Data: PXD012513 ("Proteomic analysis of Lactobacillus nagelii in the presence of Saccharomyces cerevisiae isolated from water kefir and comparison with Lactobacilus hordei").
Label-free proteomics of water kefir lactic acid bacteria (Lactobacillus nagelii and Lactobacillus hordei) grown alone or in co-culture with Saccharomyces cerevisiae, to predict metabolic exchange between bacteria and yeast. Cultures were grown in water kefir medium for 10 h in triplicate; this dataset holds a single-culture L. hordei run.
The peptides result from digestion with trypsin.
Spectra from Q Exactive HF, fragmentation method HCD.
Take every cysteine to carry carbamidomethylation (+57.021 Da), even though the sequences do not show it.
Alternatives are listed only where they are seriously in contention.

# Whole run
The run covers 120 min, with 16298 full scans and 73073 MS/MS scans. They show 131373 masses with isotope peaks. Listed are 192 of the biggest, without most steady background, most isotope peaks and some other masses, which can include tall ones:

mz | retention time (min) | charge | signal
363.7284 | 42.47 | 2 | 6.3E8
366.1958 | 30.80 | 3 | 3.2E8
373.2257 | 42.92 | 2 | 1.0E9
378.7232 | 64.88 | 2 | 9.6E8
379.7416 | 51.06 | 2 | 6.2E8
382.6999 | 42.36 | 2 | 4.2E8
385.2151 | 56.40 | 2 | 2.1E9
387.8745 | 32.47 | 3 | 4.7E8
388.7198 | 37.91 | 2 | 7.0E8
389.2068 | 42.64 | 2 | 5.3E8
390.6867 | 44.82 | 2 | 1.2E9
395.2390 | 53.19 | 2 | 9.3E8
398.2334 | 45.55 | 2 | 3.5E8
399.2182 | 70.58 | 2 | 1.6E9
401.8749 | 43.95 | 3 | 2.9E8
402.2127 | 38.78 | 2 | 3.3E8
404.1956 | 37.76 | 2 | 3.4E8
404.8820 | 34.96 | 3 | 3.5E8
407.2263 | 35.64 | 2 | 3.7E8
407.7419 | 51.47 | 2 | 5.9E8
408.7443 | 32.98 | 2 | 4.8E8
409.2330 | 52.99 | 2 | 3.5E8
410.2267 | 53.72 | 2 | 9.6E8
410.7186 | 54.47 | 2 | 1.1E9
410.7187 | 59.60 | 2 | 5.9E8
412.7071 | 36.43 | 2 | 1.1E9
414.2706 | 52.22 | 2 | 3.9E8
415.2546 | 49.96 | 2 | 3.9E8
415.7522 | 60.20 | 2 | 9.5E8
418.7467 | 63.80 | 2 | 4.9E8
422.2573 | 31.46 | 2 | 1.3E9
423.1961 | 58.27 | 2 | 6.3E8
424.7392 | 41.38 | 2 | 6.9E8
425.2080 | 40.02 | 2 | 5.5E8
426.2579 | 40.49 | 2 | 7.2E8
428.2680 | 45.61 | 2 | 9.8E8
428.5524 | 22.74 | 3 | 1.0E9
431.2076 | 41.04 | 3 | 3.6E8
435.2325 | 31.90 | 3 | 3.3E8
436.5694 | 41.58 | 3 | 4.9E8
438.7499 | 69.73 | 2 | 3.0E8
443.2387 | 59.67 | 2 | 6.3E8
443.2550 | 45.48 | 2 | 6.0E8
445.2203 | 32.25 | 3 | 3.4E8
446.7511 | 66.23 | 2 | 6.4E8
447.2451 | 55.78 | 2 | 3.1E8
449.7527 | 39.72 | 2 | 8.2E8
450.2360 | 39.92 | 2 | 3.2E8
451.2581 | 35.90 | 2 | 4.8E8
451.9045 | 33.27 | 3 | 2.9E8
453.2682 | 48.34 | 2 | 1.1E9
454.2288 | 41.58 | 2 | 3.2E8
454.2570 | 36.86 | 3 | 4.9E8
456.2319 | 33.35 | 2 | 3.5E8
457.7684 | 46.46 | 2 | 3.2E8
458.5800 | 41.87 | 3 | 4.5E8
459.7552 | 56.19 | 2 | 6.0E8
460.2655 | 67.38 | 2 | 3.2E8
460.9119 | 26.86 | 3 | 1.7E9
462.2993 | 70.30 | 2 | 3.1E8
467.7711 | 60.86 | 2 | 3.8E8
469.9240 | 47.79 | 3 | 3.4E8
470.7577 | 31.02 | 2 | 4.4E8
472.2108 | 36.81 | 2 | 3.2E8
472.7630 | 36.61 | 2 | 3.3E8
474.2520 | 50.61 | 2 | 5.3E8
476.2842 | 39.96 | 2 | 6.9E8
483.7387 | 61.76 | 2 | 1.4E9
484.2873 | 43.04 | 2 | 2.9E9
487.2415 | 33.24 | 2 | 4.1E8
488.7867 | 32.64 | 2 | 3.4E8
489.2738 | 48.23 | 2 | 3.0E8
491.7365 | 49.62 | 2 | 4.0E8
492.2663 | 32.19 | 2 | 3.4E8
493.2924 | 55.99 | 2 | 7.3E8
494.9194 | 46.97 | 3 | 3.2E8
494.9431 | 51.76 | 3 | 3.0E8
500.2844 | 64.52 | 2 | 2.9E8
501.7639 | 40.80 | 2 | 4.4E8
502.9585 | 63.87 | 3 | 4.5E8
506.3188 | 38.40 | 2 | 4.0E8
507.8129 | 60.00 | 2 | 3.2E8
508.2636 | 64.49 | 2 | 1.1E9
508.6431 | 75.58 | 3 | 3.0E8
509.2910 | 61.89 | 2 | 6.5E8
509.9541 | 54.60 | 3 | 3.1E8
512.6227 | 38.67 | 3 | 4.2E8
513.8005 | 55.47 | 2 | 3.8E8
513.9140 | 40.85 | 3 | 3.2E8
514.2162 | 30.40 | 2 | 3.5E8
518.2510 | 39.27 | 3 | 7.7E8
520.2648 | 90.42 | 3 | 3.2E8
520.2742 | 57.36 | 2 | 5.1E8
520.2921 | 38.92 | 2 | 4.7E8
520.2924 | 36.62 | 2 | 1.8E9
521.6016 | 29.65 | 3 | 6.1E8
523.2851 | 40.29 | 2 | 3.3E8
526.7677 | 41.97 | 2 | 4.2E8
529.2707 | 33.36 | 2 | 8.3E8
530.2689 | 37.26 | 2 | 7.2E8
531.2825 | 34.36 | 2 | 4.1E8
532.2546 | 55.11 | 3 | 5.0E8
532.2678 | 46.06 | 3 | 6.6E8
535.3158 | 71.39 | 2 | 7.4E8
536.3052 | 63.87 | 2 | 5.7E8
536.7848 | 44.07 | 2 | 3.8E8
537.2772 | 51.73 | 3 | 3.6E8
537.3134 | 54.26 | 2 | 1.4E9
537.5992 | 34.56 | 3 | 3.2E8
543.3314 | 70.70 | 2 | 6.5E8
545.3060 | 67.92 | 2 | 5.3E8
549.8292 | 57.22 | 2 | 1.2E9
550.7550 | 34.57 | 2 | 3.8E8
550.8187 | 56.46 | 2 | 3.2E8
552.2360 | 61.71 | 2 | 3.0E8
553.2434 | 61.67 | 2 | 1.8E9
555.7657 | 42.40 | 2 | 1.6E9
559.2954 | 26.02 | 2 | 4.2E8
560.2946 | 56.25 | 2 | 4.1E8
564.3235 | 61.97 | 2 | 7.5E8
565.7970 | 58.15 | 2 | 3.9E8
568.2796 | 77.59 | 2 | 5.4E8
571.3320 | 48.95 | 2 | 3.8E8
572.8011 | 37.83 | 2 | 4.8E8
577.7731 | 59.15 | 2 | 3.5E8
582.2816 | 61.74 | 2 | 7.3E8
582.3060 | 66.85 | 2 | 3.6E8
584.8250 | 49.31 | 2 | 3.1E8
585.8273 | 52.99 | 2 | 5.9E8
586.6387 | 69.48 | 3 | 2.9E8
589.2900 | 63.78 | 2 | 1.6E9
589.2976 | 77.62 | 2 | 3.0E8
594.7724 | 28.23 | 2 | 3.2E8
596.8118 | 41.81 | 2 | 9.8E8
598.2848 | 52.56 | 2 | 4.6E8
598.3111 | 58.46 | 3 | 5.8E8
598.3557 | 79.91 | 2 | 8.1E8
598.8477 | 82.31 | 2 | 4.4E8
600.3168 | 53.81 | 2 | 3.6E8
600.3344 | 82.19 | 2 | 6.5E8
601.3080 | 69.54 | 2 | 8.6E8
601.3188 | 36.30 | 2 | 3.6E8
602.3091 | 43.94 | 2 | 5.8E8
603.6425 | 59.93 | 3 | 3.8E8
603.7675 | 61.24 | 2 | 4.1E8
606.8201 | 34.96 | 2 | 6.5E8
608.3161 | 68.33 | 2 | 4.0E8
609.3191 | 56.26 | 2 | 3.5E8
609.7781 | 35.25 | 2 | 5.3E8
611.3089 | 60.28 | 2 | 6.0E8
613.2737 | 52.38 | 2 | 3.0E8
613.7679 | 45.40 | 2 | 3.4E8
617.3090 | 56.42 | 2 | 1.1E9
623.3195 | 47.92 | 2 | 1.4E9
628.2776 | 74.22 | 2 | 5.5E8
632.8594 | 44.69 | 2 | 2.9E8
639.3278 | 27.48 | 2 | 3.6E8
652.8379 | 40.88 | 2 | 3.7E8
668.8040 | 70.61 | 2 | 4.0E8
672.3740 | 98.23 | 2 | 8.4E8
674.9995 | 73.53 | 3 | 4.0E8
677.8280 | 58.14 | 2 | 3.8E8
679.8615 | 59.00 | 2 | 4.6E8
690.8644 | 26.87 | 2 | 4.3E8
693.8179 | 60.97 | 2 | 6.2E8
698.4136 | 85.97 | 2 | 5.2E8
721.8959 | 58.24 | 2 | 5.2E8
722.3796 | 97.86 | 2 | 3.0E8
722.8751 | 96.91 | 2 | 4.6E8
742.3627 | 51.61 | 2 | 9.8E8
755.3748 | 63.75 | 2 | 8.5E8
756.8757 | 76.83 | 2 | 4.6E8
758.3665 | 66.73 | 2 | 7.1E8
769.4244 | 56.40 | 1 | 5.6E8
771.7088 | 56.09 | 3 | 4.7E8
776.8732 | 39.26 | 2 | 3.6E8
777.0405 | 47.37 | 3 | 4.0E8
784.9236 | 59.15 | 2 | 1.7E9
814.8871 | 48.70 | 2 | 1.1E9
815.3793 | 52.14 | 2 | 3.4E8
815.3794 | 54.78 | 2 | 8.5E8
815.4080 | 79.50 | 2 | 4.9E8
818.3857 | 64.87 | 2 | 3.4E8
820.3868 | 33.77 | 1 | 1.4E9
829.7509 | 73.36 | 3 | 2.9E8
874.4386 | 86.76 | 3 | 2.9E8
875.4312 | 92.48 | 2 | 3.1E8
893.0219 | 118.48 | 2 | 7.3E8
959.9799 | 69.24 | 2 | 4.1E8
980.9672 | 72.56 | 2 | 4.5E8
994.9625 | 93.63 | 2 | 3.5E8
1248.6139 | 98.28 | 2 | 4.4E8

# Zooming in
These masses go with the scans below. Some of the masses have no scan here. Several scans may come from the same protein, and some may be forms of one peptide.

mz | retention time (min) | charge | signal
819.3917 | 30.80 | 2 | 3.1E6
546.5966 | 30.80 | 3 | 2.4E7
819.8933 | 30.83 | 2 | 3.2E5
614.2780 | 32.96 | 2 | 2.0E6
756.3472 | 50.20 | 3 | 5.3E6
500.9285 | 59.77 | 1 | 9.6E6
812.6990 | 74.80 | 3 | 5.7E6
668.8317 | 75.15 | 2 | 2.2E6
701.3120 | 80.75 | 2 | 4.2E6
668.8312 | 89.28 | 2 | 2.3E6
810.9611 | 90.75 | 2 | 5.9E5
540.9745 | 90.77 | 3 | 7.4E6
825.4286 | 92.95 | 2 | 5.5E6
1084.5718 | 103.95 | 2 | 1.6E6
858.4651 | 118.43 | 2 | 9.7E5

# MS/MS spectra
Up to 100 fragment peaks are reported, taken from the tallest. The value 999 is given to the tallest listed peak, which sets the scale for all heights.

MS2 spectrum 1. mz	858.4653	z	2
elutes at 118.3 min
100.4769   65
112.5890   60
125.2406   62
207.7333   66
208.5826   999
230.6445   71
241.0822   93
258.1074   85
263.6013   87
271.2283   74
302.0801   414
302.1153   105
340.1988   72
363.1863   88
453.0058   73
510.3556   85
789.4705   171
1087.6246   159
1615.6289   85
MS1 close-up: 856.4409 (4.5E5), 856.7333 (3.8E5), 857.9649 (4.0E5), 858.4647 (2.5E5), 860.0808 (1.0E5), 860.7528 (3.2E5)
Matches:
1. QEELQNAISILLSEK selected as M+1 (0.90)
What each peak is: 241.0822: b2-NH3; 258.1074: b2; 363.1863: y3; 789.4705: y7; 1087.6246: y10

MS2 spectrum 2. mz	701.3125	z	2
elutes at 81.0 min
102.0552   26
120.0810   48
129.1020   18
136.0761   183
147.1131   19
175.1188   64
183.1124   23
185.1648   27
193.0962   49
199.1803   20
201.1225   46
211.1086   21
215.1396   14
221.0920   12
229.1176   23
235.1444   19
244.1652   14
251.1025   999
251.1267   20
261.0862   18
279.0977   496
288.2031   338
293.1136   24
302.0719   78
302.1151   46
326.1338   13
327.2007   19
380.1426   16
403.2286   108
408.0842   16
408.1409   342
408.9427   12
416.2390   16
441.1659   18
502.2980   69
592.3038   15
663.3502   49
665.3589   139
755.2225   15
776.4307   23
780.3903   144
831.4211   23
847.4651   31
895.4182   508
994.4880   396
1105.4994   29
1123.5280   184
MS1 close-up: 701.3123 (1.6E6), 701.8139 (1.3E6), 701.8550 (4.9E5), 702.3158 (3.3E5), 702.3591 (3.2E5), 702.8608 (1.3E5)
Matches:
1. DYEVDDYVDLR (0.99)
What each peak is: 102.0552: E immonium; 136.0761: Y immonium; 175.1188: y1; 201.1225: int EV-CO; 211.1086: int EV-H2O; 229.1176: int EV; 251.1025: a2; 261.0862: b2-H2O; 279.0977: b2; 288.2031: y2; 293.1136: int YE; 380.1426: a3; 403.2286: y3; 408.1409: b3; 502.2980: y4; 665.3589: y5; 780.3903: y6; 895.4182: y7; 994.4880: y8; 1123.5280: y9

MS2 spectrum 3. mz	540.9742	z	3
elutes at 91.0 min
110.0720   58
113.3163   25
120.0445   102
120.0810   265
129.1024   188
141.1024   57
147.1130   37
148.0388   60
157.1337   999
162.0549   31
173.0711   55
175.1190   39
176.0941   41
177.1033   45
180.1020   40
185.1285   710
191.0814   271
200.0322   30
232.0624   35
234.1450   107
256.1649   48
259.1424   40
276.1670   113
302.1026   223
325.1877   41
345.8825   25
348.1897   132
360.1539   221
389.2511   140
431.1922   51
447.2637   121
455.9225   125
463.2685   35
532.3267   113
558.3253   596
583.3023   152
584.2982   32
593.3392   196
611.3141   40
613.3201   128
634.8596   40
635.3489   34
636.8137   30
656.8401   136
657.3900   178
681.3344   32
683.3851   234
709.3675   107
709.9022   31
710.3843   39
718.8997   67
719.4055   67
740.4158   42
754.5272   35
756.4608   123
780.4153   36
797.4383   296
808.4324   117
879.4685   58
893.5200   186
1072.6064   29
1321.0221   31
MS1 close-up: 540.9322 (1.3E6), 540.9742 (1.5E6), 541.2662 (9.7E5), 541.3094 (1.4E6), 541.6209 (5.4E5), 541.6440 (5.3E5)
Matches:
1. AIAPFDIHVVPINSK (0.99)
What each peak is: 110.0720: H immonium; 120.0810: F immonium; 129.1024: y1-H2O; 147.1130: y1; 157.1337: a2; 185.1285: b2; 234.1450: y2; 256.1649: b3; 325.1877: int PIN; 348.1897: y3; 360.1539: int PFD; 431.1922: int APFD; 447.2637: y8 2+; 455.9225: y12 3+; 558.3253: y5; 634.8596: y11 2+; 657.3900: y6; 683.3851: y12 2+; 709.3675: int PFDIHV; 710.3843: b7-H2O; 718.8997: y13 2+; 719.4055: y13 2+ isotope; 756.4608: y7; 893.5200: y8

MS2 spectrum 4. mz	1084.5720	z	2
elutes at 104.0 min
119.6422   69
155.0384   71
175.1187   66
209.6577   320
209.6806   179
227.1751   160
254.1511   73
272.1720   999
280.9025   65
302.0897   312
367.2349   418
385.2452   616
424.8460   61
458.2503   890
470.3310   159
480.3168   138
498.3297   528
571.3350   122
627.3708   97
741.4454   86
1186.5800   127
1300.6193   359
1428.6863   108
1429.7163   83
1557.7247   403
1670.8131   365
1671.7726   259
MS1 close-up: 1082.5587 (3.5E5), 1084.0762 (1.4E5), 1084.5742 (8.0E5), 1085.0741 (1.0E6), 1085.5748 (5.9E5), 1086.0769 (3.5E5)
Matches:
1. LLSAIIEQNSDENGIIWPR (0.99)
What each peak is: 175.1187: y1; 227.1751: b2; 272.1720: y2; 367.2349: b4-H2O; 385.2452: b4; 458.2503: y3; 470.3310: a5; 480.3168: b5-H2O; 498.3297: b5; 571.3350: y4; 741.4454: y6; 1186.5800: y10; 1300.6193: y11; 1428.6863: y12; 1557.7247: y13; 1670.8131: y14

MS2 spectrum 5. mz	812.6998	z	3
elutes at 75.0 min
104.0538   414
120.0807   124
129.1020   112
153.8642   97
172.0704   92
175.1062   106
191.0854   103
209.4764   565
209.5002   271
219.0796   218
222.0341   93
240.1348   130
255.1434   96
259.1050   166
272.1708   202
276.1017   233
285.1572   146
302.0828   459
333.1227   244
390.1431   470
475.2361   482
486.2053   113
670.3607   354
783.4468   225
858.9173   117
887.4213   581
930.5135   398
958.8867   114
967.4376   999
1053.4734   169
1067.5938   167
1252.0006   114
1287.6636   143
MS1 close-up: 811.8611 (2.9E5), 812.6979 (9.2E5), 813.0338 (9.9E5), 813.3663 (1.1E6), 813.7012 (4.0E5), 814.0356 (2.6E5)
Matches:
1. MSNGICGANEDGYHFINVNAPR (0.99)
What each peak is: 104.0538: M immonium; 120.0807: F immonium; 172.0704: int NG; 191.0854: a2; 219.0796: b2; 255.1434: y2-NH3; 259.1050: int SNG; 272.1708: y2; 285.1572: int NGI; 333.1227: b3; 390.1431: b4; 486.2053: b5-NH3; 670.3607: y6; 783.4468: y7; 858.9173: y15 2+; 887.4213: y16 2+; 930.5135: y8; 967.4376: y17 2+; 1067.5938: y9; 1287.6636: y11

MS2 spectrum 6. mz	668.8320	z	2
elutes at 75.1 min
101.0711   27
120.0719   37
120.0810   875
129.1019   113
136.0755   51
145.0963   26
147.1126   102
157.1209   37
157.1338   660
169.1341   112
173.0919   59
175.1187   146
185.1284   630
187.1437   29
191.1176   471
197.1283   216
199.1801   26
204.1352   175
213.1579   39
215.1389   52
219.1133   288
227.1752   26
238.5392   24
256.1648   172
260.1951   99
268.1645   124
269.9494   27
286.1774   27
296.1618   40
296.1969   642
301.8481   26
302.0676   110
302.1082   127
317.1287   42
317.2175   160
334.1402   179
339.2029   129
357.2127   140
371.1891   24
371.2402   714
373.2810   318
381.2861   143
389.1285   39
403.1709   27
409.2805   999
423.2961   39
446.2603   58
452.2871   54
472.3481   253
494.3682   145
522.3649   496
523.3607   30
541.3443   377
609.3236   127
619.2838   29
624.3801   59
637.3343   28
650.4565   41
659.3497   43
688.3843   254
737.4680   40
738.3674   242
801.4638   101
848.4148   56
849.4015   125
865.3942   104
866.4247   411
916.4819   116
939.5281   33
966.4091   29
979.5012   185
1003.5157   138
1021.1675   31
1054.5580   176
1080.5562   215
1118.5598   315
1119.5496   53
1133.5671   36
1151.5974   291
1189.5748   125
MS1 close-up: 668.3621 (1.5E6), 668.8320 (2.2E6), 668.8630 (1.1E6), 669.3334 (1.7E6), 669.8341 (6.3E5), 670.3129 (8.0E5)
Matches:
1. FADSDLM[Oxidation]GLPVR (0.99)
What each peak is: 120.0810: F immonium; 175.1187: y1; 191.1176: a2; 219.1133: b2; 268.1645: int GLP; 334.1402: b3; 371.2402: y3; 389.1285: int ADSD; 541.3443: y5; 624.3801: y6-CH4SO; 688.3843: y6; 737.4680: y7-CH4SO; 801.4638: y7; 916.4819: y8; 939.5281: y9-CH4SO; 966.4091: b9; 1003.5157: y9; 1054.5580: y10-CH4SO; 1118.5598: y10; 1189.5748: y11
Likely interfering peptide: ALATLQEYELGK [z=2] - 147.1126: y1; 185.1284: b2; 204.1352: y2; 256.1648: b3; 317.2175: y3; 357.2127: b4; 446.2603: y4; 609.3236: y5; 738.3674: y6; 866.4247: y7; 979.5012: y8; 1080.5562: y9; 1151.5974: y10

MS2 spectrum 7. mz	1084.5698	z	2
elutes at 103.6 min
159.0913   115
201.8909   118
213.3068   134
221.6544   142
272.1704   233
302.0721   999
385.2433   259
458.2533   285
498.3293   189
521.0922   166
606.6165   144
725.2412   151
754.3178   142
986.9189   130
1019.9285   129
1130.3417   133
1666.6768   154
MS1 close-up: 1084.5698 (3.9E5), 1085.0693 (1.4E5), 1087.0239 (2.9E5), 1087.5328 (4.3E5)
The same precursor as scan 4 and at about the same time. Shared peaks include that scan's b4, b5, y2 and y3.
Matches:
1. LLSAIIEQNSDENGIIWPR (0.60)
What each peak is: 159.0913: W immonium; 272.1704: y2; 385.2433: b4; 458.2533: y3; 498.3293: b5

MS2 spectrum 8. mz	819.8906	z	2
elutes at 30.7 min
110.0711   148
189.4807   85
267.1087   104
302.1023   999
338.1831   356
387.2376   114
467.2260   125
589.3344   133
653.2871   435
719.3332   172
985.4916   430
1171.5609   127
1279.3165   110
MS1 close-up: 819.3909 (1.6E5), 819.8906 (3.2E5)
Matches:
1. TVHEGEPSPDGQGSLK selected as M+1 (0.90)
What each peak is: 110.0711: H immonium; 267.1087: int HE; 338.1831: b3; 467.2260: b4; 589.3344: y6; 653.2871: b6; 719.3332: y14 2+; 985.4916: y10; 1171.5609: y12

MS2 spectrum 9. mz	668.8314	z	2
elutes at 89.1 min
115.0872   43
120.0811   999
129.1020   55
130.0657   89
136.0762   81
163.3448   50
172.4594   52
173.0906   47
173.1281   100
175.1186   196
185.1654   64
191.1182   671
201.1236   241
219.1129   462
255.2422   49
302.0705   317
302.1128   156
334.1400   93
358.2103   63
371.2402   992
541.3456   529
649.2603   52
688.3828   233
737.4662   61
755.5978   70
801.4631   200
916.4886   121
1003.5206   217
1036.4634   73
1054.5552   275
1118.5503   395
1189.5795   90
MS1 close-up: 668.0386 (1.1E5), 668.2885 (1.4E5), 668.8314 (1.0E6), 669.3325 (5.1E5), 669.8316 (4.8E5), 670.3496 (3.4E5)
Same precursor as scan 6, but 14 min later. Shared peaks include scan 6's y3, y5, y6, y7, y8, y9, y10 and y11.
Matches:
1. FADSDLM[Oxidation]GLPVR (0.99)
What each peak is: 120.0811: F immonium; 175.1186: y1; 191.1182: a2; 219.1129: b2; 334.1400: b3; 371.2402: y3; 541.3456: y5; 688.3828: y6; 737.4662: y7-CH4SO; 801.4631: y7; 916.4886: y8; 1003.5206: y9; 1054.5552: y10-CH4SO; 1118.5503: y10; 1189.5795: y11

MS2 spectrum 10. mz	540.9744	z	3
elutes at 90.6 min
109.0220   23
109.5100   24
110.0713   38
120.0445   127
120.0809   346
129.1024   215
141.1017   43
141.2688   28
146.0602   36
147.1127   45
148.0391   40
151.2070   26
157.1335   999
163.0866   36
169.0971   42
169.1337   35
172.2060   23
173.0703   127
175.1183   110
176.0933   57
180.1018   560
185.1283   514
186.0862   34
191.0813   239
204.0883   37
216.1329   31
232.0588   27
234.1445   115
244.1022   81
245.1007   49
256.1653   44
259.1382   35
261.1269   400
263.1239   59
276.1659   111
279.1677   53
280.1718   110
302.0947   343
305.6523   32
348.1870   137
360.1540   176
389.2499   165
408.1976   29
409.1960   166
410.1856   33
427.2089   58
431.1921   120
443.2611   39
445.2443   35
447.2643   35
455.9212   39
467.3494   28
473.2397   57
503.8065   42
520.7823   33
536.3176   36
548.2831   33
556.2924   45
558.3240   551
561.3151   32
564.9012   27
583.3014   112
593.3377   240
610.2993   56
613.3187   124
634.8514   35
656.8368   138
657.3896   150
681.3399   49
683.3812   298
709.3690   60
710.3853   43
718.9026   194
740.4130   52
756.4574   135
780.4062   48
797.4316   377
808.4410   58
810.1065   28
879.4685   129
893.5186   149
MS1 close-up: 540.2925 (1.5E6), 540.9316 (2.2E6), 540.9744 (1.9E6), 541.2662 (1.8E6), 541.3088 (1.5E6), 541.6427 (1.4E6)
Same precursor as scan 3 and at about the same time. The peaks in common include scan 3's y6, y7, y8, y8 2+, y11 2+, y12 2+, y12 3+ and y13 2+.
Matches:
1. AIAPFDIHVVPINSK (0.99)
What each peak is: 110.0713: H immonium; 120.0809: F immonium; 129.1024: y1-H2O; 141.1017: int AP-CO; 147.1127: y1; 157.1335: a2; 169.0971: int AP; 185.1283: b2; 216.1329: y2-H2O; 234.1445: y2; 256.1653: b3; 348.1870: y3; 360.1540: int PFD; 431.1921: int APFD; 443.2611: y4-H2O; 447.2643: y8 2+; 455.9212: y12 3+; 473.2397: int PFDI; 503.8065: y9 2+; 558.3240: y5; 561.3151: y10 2+; 610.2993: int PFDIH; 634.8514: y11 2+; 657.3896: y6; 683.3812: y12 2+; 709.3690: int PFDIHV; 710.3853: b7-H2O; 718.9026: y13 2+; 756.4574: y7; 893.5186: y8

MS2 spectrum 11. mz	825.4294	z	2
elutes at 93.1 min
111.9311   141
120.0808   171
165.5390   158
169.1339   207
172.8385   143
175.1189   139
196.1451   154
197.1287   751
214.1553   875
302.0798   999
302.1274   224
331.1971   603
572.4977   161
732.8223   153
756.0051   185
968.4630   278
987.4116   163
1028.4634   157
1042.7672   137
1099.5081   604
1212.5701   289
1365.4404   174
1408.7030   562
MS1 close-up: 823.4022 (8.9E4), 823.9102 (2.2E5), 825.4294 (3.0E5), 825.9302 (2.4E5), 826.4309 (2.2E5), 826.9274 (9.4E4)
Matches:
1. QIPVIMGCYGIGVSR (0.90)
What each peak is: 175.1189: y1; 214.1553: a2; 968.4630: y9; 1099.5081: y10; 1212.5701: y11; 1408.7030: y13

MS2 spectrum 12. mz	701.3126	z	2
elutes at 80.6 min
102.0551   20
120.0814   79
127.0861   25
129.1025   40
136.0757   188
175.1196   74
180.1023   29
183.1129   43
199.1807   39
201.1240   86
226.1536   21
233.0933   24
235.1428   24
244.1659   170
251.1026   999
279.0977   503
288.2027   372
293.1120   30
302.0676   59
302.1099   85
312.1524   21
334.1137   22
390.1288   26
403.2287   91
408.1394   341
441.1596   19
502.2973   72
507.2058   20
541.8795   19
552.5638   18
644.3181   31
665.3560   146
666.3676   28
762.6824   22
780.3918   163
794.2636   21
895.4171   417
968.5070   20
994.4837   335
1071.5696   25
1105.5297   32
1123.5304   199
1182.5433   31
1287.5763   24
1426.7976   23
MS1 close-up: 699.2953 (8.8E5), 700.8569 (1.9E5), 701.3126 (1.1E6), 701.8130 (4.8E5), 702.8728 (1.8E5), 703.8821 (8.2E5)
Same precursor as scan 2 and at about the same time. Recurring here: scan 2's y2, y3, y4, y5, y6, y7, y8 and y9.
Matches:
1. DYEVDDYVDLR (0.99)
What each peak is: 102.0551: E immonium; 136.0757: Y immonium; 175.1196: y1; 251.1026: a2; 279.0977: b2; 288.2027: y2; 293.1120: int YE; 390.1288: b3-H2O; 403.2287: y3; 408.1394: b3; 502.2973: y4; 507.2058: b4; 665.3560: y5; 780.3918: y6; 895.4171: y7; 994.4837: y8; 1105.5297: y9-H2O; 1123.5304: y9

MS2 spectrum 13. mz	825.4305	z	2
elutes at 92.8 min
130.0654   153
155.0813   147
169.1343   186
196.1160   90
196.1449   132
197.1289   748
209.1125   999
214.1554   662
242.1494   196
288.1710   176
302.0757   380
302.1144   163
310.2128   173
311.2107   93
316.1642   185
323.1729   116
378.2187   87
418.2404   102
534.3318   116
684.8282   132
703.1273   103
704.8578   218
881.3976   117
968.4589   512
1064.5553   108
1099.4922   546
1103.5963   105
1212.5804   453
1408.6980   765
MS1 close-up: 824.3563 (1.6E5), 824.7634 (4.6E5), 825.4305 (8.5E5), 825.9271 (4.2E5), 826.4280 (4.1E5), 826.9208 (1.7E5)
The same precursor as scan 11 and at about the same time. Shared peaks include scan 11's y9, y10, y11 and y13.
Matches:
1. QIPVIMGCYGIGVSR (0.90)
What each peak is: 169.1343: int PV-CO; 197.1289: int PV; 214.1554: a2; 242.1494: b2; 310.2128: int IPV; 311.2107: a3; 418.2404: y4; 534.3318: b5-NH3; 704.8578: y13 2+; 968.4589: y9; 1099.4922: y10; 1212.5804: y11; 1408.6980: y13

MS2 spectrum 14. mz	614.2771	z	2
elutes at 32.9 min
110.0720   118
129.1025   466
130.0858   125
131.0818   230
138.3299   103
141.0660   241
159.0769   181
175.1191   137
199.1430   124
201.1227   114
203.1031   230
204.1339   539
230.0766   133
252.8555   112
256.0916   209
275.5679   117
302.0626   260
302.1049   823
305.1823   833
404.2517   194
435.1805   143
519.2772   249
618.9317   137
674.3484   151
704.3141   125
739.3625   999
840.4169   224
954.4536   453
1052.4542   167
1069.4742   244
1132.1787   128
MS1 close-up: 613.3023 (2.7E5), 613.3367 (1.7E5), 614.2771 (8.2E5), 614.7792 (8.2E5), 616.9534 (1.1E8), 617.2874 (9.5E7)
Matches:
1. GTDNTGYDVTGK (0.99)
What each peak is: 129.1025: y1-H2O; 130.0858: y1-NH3; 131.0818: a2; 141.0660: b2-H2O; 159.0769: b2; 201.1227: int VT; 204.1339: y2; 230.0766: int DN; 256.0916: b3-H2O; 305.1823: y3; 404.2517: y4; 519.2772: y5; 739.3625: y7; 840.4169: y8; 954.4536: y9; 1052.4542: y10-NH3; 1069.4742: y10

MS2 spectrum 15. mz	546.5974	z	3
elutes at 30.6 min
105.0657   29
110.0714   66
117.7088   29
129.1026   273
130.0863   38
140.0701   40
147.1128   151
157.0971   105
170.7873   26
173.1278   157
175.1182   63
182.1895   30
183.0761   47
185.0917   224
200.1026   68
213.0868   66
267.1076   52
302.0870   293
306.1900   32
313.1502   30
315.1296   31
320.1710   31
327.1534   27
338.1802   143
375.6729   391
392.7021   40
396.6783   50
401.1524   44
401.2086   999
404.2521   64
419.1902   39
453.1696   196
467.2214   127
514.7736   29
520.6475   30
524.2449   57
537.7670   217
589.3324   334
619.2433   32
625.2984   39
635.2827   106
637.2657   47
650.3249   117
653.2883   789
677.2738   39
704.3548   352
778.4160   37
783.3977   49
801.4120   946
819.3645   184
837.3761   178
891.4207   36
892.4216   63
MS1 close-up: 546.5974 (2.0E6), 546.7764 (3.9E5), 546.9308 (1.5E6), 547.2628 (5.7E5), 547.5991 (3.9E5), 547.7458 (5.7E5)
Matches:
1. TVHEGEPSPDGQGSLK (0.99)
What each peak is: 110.0714: H immonium; 129.1026: y1-H2O; 130.0863: y1-NH3; 147.1128: y1; 157.0971: int PS-CO; 173.1278: a2; 185.0917: int PS; 213.0868: int PD; 267.1076: int HE; 320.1710: b3-H2O; 327.1534: b6 2+; 338.1802: b3; 375.6729: b7 2+; 392.7021: y8-NH3 2+; 401.2086: y8 2+; 404.2521: y4; 419.1902: b8 2+; 453.1696: int HEGE; 467.2214: b4; 524.2449: b5; 589.3324: y6; 625.2984: a6; 635.2827: b6-H2O; 637.2657: b13-H2O 2+; 653.2883: b6; 704.3548: y7; 783.3977: y8-H2O; 801.4120: y8; 819.3645: b8-H2O; 837.3761: b8

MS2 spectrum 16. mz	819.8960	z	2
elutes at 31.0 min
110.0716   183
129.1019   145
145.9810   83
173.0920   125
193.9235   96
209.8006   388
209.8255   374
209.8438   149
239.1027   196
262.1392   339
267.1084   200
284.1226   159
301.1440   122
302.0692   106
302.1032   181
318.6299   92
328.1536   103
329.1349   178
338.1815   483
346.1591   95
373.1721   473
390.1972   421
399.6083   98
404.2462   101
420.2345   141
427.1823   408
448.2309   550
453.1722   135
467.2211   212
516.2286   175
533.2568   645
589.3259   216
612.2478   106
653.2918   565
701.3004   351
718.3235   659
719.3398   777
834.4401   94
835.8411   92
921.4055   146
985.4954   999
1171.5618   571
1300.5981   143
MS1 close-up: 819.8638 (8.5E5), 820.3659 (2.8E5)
Matches:
1. TVHEGEPSPDGQGSLK selected as M+1 (0.90)
What each peak is: 110.0716: H immonium; 129.1019: y1-H2O; 284.1226: int GEP; 338.1815: b3; 404.2462: y4; 453.1722: int HEGE; 467.2211: b4; 516.2286: b10-H2O 2+; 589.3259: y6; 653.2918: b6; 719.3398: y14 2+; 985.4954: y10; 1171.5618: y12; 1300.5981: y13

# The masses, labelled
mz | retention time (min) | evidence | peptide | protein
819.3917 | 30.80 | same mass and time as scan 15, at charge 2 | TVHEGEPSPDGQGSLK | proS
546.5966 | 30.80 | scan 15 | TVHEGEPSPDGQGSLK | proS
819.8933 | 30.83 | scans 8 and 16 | TVHEGEPSPDGQGSLK selected as M+1 | proS
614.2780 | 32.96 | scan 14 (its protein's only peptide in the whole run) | GTDNTGYDVTGK | NAD(P)-dependent oxidoreductase (A0A3S6QQU4) (rests on one peptide)
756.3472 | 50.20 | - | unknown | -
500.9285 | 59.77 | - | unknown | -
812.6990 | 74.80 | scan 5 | MSNGICGANEDGYHFINVNAPR | proS
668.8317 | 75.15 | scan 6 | FADSDLM[Oxidation]GLPVR | proS
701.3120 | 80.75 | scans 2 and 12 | DYEVDDYVDLR | proS
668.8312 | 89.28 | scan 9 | FADSDLM[Oxidation]GLPVR | proS
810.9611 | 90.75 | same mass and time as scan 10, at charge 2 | AIAPFDIHVVPINSK | proS
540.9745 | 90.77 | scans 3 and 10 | AIAPFDIHVVPINSK | proS
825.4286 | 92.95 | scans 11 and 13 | QIPVIMGCYGIGVSR | proS
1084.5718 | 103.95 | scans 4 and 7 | LLSAIIEQNSDENGIIWPR | proS
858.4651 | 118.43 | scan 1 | QEELQNAISILLSEK selected as M+1 | proS

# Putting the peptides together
- Scans 1, 2, 3, 4, 5, 6, 8, 9, 10, 11, 12, 13, 15 and 16: 8 peptides of Proline--tRNA ligase (proS, A0A3Q8C9P8, Liquorilactobacillus hordei). These scans cover residues 353-401, 433-481, 516-527 and 554-568 of its 570 residues. Scan 7 may belong here too.